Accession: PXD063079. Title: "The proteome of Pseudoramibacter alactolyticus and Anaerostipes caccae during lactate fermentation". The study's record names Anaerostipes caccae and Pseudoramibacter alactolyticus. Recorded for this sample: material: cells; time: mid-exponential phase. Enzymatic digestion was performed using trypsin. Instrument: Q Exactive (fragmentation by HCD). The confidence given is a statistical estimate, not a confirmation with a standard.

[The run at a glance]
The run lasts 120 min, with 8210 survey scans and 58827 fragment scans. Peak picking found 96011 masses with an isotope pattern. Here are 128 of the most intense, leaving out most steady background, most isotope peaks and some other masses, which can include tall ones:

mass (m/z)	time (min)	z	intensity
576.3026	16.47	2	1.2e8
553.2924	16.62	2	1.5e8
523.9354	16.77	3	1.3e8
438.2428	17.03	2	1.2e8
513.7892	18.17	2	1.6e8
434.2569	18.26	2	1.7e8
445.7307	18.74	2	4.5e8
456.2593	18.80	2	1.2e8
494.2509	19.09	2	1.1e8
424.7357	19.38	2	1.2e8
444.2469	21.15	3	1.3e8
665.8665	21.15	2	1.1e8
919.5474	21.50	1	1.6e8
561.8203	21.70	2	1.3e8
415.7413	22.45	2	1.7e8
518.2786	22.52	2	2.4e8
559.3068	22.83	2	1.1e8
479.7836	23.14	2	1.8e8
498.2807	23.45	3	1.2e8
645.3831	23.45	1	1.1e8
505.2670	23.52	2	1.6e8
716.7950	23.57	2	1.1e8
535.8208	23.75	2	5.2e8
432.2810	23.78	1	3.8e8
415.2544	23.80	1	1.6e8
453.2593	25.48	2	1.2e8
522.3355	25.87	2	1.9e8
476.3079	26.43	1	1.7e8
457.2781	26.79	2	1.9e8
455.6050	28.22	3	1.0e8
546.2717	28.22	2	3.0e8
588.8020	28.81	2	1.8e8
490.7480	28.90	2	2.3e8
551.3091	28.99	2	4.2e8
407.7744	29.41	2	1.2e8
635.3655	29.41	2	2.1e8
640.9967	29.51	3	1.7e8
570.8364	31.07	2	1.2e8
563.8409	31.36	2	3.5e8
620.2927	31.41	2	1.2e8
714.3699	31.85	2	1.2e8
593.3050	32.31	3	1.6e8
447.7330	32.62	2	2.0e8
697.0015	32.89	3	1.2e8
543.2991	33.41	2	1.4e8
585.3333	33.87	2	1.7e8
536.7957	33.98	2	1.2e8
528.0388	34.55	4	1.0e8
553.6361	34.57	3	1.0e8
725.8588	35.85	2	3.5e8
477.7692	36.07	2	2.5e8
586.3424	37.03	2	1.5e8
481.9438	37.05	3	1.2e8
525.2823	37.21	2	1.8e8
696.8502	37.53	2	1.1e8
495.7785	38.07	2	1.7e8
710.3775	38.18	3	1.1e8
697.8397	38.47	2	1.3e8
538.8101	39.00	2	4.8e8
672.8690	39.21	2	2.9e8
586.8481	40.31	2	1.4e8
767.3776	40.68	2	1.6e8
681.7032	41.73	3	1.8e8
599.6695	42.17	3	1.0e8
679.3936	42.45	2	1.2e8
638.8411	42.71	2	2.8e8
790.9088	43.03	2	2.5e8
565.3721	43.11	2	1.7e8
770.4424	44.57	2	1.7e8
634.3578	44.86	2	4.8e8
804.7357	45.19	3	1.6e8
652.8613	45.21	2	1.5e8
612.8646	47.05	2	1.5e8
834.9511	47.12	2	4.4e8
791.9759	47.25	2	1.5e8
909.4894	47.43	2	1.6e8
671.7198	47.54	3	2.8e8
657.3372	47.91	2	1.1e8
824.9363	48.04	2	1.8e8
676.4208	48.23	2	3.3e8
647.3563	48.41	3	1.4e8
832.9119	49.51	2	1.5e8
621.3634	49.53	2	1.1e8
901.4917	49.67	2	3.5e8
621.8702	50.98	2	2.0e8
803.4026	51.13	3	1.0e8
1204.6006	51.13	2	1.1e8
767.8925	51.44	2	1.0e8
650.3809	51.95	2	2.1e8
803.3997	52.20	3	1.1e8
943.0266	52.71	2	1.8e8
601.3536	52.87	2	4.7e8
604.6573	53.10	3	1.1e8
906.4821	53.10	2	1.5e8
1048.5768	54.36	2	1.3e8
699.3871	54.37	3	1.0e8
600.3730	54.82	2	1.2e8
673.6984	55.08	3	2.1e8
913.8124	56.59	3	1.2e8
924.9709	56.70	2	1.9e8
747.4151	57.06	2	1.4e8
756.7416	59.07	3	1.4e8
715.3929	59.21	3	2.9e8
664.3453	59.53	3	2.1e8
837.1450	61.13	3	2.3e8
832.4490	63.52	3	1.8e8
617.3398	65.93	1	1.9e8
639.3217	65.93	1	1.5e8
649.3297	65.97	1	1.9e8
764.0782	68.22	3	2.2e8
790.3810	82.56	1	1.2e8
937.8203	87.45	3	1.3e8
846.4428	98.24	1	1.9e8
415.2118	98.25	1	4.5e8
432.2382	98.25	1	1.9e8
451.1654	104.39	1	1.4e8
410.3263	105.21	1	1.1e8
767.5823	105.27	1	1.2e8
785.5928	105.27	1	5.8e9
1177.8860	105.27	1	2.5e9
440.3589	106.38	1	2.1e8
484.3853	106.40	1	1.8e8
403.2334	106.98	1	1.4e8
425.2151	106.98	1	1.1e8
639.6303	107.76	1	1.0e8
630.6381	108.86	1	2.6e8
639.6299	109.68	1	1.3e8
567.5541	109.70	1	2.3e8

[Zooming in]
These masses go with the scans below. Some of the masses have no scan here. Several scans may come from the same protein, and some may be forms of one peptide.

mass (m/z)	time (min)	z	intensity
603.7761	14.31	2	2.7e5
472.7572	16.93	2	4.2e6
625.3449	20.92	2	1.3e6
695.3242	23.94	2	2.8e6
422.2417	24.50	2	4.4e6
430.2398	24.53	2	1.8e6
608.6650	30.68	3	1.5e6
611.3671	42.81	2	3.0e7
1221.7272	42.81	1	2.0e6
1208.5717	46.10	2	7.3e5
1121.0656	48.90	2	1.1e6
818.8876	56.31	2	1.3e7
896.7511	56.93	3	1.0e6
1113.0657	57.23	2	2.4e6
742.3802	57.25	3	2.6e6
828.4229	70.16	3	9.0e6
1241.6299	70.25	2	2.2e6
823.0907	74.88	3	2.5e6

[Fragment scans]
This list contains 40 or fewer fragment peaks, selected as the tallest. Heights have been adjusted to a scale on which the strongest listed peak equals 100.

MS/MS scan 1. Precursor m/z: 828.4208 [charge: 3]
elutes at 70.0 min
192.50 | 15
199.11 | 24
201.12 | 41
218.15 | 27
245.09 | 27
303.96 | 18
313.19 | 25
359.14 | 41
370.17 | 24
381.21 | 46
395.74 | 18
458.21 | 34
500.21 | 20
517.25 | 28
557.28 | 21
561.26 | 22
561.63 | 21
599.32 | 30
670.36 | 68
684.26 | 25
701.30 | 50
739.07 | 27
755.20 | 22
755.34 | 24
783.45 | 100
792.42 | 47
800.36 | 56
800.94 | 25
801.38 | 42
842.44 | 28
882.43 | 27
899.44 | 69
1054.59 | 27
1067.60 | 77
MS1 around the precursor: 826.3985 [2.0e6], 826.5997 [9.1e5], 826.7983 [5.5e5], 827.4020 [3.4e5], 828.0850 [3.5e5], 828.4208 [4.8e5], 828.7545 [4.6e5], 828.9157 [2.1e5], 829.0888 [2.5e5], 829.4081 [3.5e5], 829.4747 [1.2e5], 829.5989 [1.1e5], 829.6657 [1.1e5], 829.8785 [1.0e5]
Ranked matches:
1. AGDPM(ox)NVVVPTGNFGNILAAFYAK picked at isotope +1	80%
2. AGDP(ox)MNVVVPTGNFGNILAAFYAK picked at isotope +1	5%
Source protein: Threonine synthase (thrC, B0MBY8, Anaerostipes caccae)
Ions assigned under the best match:
mz,ion
783.45,y7
1067.60,y10
899.44,b9
670.36,y6
800.36,b8
701.30,b7
792.42,y15^2
381.21,y3
359.14,int(PM(ox)N)
201.12,y2-NH3
458.21,int(PM(ox)NV)
599.32,y5
245.09,int(PM(ox))
218.15,y2
684.26,b7-NH3
313.19,int(NVV)
370.17,int(PTGN)
199.11,int(PT)
557.28,int(PM(ox)NVV)

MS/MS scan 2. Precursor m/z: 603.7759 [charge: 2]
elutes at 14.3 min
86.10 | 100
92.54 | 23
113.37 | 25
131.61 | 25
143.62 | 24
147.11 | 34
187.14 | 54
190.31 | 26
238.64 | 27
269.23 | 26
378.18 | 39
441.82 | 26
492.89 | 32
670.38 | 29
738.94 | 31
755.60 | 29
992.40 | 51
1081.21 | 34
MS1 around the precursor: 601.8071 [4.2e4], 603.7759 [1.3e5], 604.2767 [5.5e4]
Ranked matches:
1. ITGNDAEQC(cam)AK	65%
Source protein: Threonine synthase (thrC, B0MBY8, Anaerostipes caccae), if the peptide is right
Ions assigned:
mz,ion
86.10,imm(L/I)
187.14,a2
992.40,y9
378.18,y3
147.11,y1

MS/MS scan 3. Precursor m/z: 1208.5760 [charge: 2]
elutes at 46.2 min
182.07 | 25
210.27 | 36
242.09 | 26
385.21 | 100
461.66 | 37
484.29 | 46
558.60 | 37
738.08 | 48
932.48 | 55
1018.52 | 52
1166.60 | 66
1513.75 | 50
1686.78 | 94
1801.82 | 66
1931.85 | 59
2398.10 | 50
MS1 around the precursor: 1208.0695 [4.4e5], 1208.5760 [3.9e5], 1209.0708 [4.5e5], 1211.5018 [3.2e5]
Ranked matches:
1. ELAAVMDGN(deam)GYQFSSANSINIGR picked at isotope +1	60%
Source protein: Threonine synthase (thrC, B0MBY8, Anaerostipes caccae), if the peptide is right
Ions assigned:
mz,ion
385.21,b4
1931.85,y18
1018.52,y10
1513.75,y14
484.29,b5

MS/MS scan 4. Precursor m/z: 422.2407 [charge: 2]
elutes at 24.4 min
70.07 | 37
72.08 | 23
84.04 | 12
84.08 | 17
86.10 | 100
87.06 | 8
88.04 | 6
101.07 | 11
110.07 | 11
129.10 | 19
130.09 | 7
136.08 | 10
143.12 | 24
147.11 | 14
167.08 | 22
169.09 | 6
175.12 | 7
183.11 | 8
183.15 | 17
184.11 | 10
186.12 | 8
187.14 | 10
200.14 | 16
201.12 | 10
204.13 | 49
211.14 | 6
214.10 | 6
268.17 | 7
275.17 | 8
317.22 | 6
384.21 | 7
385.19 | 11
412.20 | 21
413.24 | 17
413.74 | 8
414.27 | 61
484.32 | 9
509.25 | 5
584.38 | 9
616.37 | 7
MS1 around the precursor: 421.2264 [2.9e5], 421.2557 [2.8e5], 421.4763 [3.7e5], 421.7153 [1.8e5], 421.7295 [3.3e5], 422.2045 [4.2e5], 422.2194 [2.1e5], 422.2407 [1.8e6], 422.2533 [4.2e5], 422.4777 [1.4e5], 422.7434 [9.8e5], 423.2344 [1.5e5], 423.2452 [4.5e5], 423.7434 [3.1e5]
Ranked matches:
1. QMGIPIGK	99%
Source protein: Threonine synthase (thrC, B0MBY8, Anaerostipes caccae)
Ions assigned:
mz,ion
86.10,imm(L/I)
414.27,y4
204.13,y2
70.07,imm(P)
412.20,b4-H2O
129.10,y1-H2O
413.24,parent-H2O^2
84.08,imm(K-NH3)
183.15,int(IP-CO)
147.11,y1
84.04,imm(Q-NH3)
101.07,a1
584.38,y6
186.12,y2-H2O
268.17,int(GIP)
130.09,y1-NH3
211.14,int(IP)
317.22,y3
509.25,b5-H2O

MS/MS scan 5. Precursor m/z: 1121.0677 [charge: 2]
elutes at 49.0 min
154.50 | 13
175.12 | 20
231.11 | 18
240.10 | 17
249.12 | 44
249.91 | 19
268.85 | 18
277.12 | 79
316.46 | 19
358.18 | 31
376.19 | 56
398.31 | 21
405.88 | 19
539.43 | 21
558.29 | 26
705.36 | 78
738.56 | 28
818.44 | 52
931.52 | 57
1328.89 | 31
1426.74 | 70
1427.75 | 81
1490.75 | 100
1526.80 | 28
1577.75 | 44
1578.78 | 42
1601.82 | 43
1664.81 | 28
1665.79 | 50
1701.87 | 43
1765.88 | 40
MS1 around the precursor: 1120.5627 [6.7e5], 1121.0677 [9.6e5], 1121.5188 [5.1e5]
Ranked matches:
1. EFVVTSSPSM(ox)DILISSNLER picked at isotope +1	95%
Source protein: Threonine synthase (thrC, B0MBY8, Anaerostipes caccae)
Ions assigned:
mz,ion
1490.75,y13
277.12,b2
705.36,y6
931.52,y8
376.19,b3
818.44,y7
249.12,a2
1701.87,y16-CH4SO
1765.88,y16
358.18,b3-H2O
1664.81,y15
558.29,b5-H2O
175.12,y1

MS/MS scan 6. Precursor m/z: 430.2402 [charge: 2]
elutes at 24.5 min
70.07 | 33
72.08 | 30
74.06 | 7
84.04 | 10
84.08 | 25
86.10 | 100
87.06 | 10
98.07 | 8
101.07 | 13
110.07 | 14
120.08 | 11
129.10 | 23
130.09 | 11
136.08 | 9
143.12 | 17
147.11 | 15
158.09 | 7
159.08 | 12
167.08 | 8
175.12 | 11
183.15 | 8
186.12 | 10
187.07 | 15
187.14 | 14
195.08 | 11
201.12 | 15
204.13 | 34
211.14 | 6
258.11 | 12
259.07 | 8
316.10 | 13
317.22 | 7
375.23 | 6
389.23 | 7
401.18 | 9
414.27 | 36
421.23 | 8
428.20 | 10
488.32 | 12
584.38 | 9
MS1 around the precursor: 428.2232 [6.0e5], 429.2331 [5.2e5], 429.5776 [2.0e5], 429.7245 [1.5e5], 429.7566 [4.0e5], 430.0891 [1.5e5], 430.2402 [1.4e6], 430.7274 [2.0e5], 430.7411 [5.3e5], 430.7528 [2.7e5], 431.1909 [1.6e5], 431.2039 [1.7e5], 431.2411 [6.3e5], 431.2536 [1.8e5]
Against scan 4, the neutral mass is about 16.00 Da heavier. Recurring here: that scan's y1, y2, y3, y4 and y6.
Ranked matches:
1. QM(ox)GIPIGK	99%
Source protein: Threonine synthase (thrC, B0MBY8, Anaerostipes caccae)
Ions assigned:
mz,ion
86.10,imm(L/I)
414.27,y4
204.13,y2
70.07,imm(P)
84.08,imm(K-NH3)
129.10,y1-H2O
147.11,y1
316.10,b3-NH3
101.07,a1
130.09,y1-NH3
428.20,b4-H2O
186.12,y2-H2O
84.04,imm(Q-NH3)
584.38,y6
183.15,int(IP-CO)
259.07,b2-NH3
421.23,parent-H2O^2
317.22,y3
211.14,int(IP)

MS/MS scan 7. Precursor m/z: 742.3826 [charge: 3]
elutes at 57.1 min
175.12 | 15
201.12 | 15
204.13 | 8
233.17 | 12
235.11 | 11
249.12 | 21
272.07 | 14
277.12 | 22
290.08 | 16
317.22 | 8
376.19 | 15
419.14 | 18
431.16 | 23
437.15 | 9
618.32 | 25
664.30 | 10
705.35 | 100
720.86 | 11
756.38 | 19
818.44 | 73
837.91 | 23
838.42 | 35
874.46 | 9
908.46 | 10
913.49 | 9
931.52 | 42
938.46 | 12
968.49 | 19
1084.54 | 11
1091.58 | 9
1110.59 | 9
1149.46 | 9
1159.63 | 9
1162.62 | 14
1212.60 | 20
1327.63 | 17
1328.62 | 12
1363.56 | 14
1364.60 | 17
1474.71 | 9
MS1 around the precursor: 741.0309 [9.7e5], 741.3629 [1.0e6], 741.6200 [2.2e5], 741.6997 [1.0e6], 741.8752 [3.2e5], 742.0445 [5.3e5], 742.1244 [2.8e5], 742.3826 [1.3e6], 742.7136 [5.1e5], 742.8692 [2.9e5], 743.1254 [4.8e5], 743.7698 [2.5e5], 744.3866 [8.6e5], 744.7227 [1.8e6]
Ranked matches:
1. EFVVTSSPSMDILISSNLER picked at isotope +1	90%
Source protein: Threonine synthase (thrC, B0MBY8, Anaerostipes caccae)
Ions assigned:
mz,ion
705.35,y6
818.44,y7
931.52,y8
618.32,y5
431.16,int(PSMD)
277.12,b2
249.12,a2
376.19,b3
175.12,y1
201.12,int(VT)
1159.63,y10

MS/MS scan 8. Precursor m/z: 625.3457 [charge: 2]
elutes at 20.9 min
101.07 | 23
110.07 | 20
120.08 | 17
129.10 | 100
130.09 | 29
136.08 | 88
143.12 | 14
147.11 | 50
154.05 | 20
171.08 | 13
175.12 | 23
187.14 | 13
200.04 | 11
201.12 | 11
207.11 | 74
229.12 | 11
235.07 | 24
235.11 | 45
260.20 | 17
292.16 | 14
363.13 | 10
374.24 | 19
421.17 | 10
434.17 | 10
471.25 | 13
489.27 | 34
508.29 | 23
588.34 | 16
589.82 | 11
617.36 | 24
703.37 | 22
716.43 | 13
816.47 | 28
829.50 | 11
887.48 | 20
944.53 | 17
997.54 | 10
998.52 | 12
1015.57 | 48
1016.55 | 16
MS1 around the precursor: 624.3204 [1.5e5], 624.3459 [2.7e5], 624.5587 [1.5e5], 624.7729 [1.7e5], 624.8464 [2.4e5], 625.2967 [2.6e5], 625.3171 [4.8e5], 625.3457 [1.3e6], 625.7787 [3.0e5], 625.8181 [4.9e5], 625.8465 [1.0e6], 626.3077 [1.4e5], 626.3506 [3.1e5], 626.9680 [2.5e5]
Ranked matches:
1. AYADLVKN(deam)GAVK	98%
Source protein: Threonine synthase (thrC, B0MBY8, Anaerostipes caccae)
Ions assigned:
mz,ion
129.10,y1-H2O
136.08,imm(Y)
207.11,a2
147.11,y1
1015.57,y10
235.11,b2
489.27,y5
130.09,y1-NH3
617.36,y6
508.29,y10^2
374.24,y4
944.53,y9
716.43,y7
201.12,int(DL-CO)
829.50,y8
229.12,int(DL)
589.82,y11^2
421.17,b4

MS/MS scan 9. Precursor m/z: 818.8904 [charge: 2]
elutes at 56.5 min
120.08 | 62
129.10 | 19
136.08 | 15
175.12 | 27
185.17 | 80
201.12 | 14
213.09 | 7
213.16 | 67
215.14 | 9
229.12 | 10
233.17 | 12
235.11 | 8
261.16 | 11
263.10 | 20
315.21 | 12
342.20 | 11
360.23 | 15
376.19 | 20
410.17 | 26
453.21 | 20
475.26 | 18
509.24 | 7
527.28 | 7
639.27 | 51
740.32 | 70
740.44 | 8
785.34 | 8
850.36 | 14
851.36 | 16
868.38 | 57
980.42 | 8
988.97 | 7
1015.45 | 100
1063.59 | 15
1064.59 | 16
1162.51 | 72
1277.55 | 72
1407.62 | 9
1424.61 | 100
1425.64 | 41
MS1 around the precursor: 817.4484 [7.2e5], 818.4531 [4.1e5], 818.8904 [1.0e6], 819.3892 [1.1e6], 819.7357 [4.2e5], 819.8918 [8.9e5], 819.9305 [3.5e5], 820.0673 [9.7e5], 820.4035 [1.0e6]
Ranked matches:
1. VLFDFFQTGEYDR	99%
Source protein: Threonine synthase (thrC, B0MBY8, Anaerostipes caccae)
Ions assigned:
mz,ion
1424.61,y11
1015.45,y8
185.17,a2
1162.51,y9
1277.55,y10
740.32,y6
213.16,b2
120.08,imm(F)
868.38,y7
639.27,y5
175.12,y1
410.17,int(FDF)
263.10,int(FD)
453.21,y3
376.19,int(LFD)
475.26,b4
851.36,y7-NH3
136.08,imm(Y)
360.23,b3
850.36,y7-H2O
233.17,int(LF-CO)
261.16,int(LF)
235.11,int(FD-CO)

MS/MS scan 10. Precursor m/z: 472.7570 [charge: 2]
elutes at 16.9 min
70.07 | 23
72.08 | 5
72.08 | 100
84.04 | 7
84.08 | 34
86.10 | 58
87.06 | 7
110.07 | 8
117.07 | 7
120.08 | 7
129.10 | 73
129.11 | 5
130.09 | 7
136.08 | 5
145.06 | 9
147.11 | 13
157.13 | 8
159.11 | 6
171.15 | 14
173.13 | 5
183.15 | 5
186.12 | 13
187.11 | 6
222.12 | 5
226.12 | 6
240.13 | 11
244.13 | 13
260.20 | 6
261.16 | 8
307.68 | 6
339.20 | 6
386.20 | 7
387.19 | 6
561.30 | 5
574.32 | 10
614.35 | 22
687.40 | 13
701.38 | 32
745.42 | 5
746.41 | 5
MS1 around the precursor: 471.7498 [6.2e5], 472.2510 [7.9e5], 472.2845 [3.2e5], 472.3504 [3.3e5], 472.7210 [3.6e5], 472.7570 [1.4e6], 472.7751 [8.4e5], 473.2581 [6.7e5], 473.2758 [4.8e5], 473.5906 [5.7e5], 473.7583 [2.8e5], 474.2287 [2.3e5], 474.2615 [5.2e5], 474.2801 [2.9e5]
Ranked matches:
1. SGVSPIQEK	99%
Source protein: Threonine synthase (thrC, B0MBY8, Anaerostipes caccae)
Ions assigned:
mz,ion
72.08,imm(V)
129.10,y1-H2O
86.10,imm(L/I)
84.08,imm(K-NH3)
701.38,y6
70.07,imm(P)
614.35,y5
244.13,b3
147.11,y1
145.06,b2
117.07,a2
130.09,y1-NH3
84.04,imm(E-H2O)
386.20,y3-H2O
159.11,int(VS-CO)
387.19,y3-NH3
187.11,int(VS)
226.12,b3-H2O
339.20,int(PIQ)
307.68,y5^2

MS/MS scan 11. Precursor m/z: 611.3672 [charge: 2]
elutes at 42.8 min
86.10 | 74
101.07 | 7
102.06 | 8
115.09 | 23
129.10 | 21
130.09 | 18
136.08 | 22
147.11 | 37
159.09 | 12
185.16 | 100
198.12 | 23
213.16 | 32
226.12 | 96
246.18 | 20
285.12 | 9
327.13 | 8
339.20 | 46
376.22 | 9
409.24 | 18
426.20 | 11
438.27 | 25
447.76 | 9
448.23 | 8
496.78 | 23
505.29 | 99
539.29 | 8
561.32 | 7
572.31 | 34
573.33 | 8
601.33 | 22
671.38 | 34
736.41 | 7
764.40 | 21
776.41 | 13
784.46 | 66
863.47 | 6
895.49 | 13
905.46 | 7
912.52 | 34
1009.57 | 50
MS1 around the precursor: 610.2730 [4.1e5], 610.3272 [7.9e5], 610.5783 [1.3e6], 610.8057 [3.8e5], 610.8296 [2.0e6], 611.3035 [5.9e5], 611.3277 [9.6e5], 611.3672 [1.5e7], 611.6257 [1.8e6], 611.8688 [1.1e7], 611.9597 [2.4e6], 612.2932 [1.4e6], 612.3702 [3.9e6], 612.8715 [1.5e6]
Ranked matches:
1. LVPQIVYYVK	99%
Source protein: Threonine synthase (thrC, B0MBY8, Anaerostipes caccae)
Ions assigned:
mz,ion
185.16,a2
505.29,y8^2
226.12,int(PQ)
86.10,imm(L/I)
784.46,y6
1009.57,y8
339.20,int(PQI)
147.11,y1
572.31,y4
671.38,y5
912.52,y7
213.16,b2
438.27,b4
496.78,y8-NH3^2
198.12,int(PQ-CO)
136.08,imm(Y)
601.33,int(PQIVY)
129.10,y1-H2O
764.40,int(PQIVYY)
246.18,y2
130.09,y1-NH3
409.24,y3
895.49,y7-NH3
426.20,int(VYY)
376.22,int(IVY)
327.13,int(YY)
539.29,int(IVYY)
101.07,imm(Q)

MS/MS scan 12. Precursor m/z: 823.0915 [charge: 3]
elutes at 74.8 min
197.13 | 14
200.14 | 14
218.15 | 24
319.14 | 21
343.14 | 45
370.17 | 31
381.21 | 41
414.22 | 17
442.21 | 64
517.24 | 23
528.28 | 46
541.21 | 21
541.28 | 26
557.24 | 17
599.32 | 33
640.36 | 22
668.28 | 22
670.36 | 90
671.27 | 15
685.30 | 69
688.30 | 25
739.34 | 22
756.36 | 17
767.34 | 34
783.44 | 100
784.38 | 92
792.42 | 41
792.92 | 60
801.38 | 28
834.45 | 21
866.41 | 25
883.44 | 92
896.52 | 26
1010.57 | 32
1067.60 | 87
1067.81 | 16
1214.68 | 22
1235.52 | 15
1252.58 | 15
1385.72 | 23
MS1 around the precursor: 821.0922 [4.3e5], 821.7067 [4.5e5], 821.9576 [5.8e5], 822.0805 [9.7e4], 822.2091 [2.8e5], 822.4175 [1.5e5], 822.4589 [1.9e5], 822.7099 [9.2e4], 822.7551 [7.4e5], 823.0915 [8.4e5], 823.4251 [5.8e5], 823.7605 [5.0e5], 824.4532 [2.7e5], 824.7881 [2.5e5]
Ranked matches:
1. AGDPMNVVVPTGNFGNILAAFYAK picked at isotope +1	99%
Source protein: Threonine synthase (thrC, B0MBY8, Anaerostipes caccae)
Ions assigned:
mz,ion
783.44,y7
784.38,b8
883.44,b9
670.36,y6
1067.60,y10
685.30,b7
442.21,int(PMNV)
792.92,y15^2+i
528.28,y4
343.14,int(PMN)
792.42,y15^2
381.21,y3
767.34,b8-NH3
599.32,y5
1010.57,y9
370.17,int(PTGN)
896.52,y8
541.28,int(PMNVV)
866.41,b9-NH3
218.15,y2
1385.72,y13
517.24,int(PTGNF)
1214.68,y11
668.28,b7-NH3
319.14,int(GNF)
1252.58,b13
200.14,y2-H2O
197.13,int(VP)

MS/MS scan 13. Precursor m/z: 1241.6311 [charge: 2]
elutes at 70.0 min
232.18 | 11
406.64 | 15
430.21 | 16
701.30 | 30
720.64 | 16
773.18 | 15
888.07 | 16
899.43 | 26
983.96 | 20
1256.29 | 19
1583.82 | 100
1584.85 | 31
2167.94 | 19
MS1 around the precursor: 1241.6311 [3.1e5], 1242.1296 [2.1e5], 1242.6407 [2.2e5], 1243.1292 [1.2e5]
Ranked matches:
1. AGDPM(ox)NVVVPTGNFGNILAAFYAK	60%
Source protein: Threonine synthase (thrC, B0MBY8, Anaerostipes caccae), if the peptide is right
Ions assigned:
mz,ion
1583.82,y15
701.30,b7
899.43,b9

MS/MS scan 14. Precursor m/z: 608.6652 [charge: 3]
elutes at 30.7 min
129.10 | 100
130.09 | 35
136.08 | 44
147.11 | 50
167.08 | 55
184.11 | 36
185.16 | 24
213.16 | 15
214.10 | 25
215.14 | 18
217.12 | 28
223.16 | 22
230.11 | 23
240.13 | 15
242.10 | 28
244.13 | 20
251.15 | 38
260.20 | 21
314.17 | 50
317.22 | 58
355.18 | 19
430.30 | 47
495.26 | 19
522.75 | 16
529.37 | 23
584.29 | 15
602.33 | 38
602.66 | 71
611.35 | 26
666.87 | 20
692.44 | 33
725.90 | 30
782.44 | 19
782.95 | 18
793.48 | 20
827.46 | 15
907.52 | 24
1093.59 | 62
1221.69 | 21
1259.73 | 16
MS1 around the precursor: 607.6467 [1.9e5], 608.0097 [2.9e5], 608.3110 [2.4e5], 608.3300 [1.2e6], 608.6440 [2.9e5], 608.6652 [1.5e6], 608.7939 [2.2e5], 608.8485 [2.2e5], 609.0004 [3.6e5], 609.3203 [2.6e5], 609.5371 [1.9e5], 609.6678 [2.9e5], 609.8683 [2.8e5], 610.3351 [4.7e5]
Ranked matches:
1. QMLTQKGENTYVIGIK picked at isotope +1	99%
Source protein: Threonine synthase (thrC, B0MBY8, Anaerostipes caccae)
Ions assigned:
mz,ion
129.10,y1-H2O
602.66,parent-NH3^3
1093.59,y10
317.22,y3
147.11,y1
430.30,y4
136.08,imm(Y)
602.33,parent-H2O^3
130.09,y1-NH3
692.44,y6
725.90,y13^2
242.10,b2-H2O
611.35,y11^2
185.16,int(VI-CO)
907.52,y8
230.11,int(TQ)
529.37,y5
1221.69,y11
260.20,y2
666.87,y12-NH3^2
793.48,y7
782.44,y14^2
355.18,b3-H2O
215.14,int(LT)
213.16,int(VI)
584.29,b5-H2O

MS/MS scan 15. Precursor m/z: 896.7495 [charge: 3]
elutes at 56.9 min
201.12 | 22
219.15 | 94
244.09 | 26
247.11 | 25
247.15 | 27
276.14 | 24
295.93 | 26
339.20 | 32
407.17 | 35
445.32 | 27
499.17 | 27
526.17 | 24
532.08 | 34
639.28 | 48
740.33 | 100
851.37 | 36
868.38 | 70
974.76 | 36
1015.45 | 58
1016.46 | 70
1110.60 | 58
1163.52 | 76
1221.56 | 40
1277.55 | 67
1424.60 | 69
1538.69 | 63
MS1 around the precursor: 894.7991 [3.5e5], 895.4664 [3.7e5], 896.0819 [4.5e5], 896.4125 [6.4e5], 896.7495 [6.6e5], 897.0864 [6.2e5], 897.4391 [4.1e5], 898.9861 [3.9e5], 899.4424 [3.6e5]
Ranked matches:
1. FVC(cam)ASNENKVLFDFFQTGEYDR picked at isotope +2	85%
Source protein: Threonine synthase (thrC, B0MBY8, Anaerostipes caccae)
Ions assigned:
mz,ion
740.33,y6
219.15,a2
868.38,y7
1424.60,y11
1277.55,y10
1015.45,y8
639.28,y5
851.37,y7-NH3
407.17,b3
247.15,b2
244.09,int(NE)
276.14,int(FQ)

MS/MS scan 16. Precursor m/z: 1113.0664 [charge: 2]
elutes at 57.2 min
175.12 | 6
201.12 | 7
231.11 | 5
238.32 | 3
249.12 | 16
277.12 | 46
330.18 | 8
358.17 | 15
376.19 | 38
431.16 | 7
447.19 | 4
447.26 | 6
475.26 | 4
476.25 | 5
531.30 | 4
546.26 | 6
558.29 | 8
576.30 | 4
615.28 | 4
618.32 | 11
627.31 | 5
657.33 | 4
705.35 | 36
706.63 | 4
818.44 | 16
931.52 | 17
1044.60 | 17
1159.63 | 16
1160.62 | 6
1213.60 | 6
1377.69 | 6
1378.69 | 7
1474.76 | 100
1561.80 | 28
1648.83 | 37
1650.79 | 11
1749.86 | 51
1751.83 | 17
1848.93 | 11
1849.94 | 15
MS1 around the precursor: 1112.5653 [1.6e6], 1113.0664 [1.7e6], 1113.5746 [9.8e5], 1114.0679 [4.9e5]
Ranked matches:
1. EFVVTSSPSMDILISSNLER picked at isotope +1	99%
Source protein: Threonine synthase (thrC, B0MBY8, Anaerostipes caccae)
Ions assigned:
mz,ion
1474.76,y13
1749.86,y16
277.12,b2
376.19,b3
1648.83,y15
705.35,y6
1561.80,y14
931.52,y8
1044.60,y9
249.12,a2
818.44,y7
1159.63,y10
358.17,b3-H2O
1849.94,y17+i
618.32,y5
1848.93,y17
558.29,b5-H2O
431.16,int(PSMD)
201.12,int(VT)
1378.69,y12+i
175.12,y1
447.26,a4
1377.69,y12
475.26,b4
576.30,b5
657.33,int(PSMDIL)
447.19,int(SMDI)

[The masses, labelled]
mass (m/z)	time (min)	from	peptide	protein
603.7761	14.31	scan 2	ITGNDAEQC(cam)AK (uncertain)	thrC, if the peptide is right
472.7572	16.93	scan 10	SGVSPIQEK	thrC
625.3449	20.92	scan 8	AYADLVKN(deam)GAVK	thrC
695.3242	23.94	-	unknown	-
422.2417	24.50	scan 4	QMGIPIGK	thrC
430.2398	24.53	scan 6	QM(ox)GIPIGK	thrC
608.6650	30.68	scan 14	QMLTQKGENTYVIGIK picked at isotope +1	thrC
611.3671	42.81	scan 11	LVPQIVYYVK	thrC
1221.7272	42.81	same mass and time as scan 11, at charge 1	LVPQIVYYVK	thrC
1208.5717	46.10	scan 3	ELAAVMDGN(deam)GYQFSSANSINIGR picked at isotope +1 (uncertain)	thrC, if the peptide is right
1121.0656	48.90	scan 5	EFVVTSSPSM(ox)DILISSNLER picked at isotope +1	thrC
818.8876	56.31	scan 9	VLFDFFQTGEYDR	thrC
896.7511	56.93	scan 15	FVC(cam)ASNENKVLFDFFQTGEYDR picked at isotope +2	thrC
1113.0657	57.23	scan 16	EFVVTSSPSMDILISSNLER picked at isotope +1	thrC
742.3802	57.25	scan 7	EFVVTSSPSMDILISSNLER picked at isotope +1	thrC
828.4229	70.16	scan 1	AGDPM(ox)NVVVPTGNFGNILAAFYAK picked at isotope +1 (site uncertain)	thrC
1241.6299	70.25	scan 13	AGDPM(ox)NVVVPTGNFGNILAAFYAK (uncertain)	thrC, if the peptide is right
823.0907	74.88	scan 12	AGDPMNVVVPTGNFGNILAAFYAK picked at isotope +1	thrC

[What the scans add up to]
- Scans 1, 4, 5, 6, 7, 8, 9, 10, 11, 12, 14, 15 and 16: 9 peptides of Threonine synthase (thrC, B0MBY8, Anaerostipes caccae). These scans cover residues 169-193, 234-309 and 312-331 of its 495 residues. Scans 2, 3 and 13 may belong here too.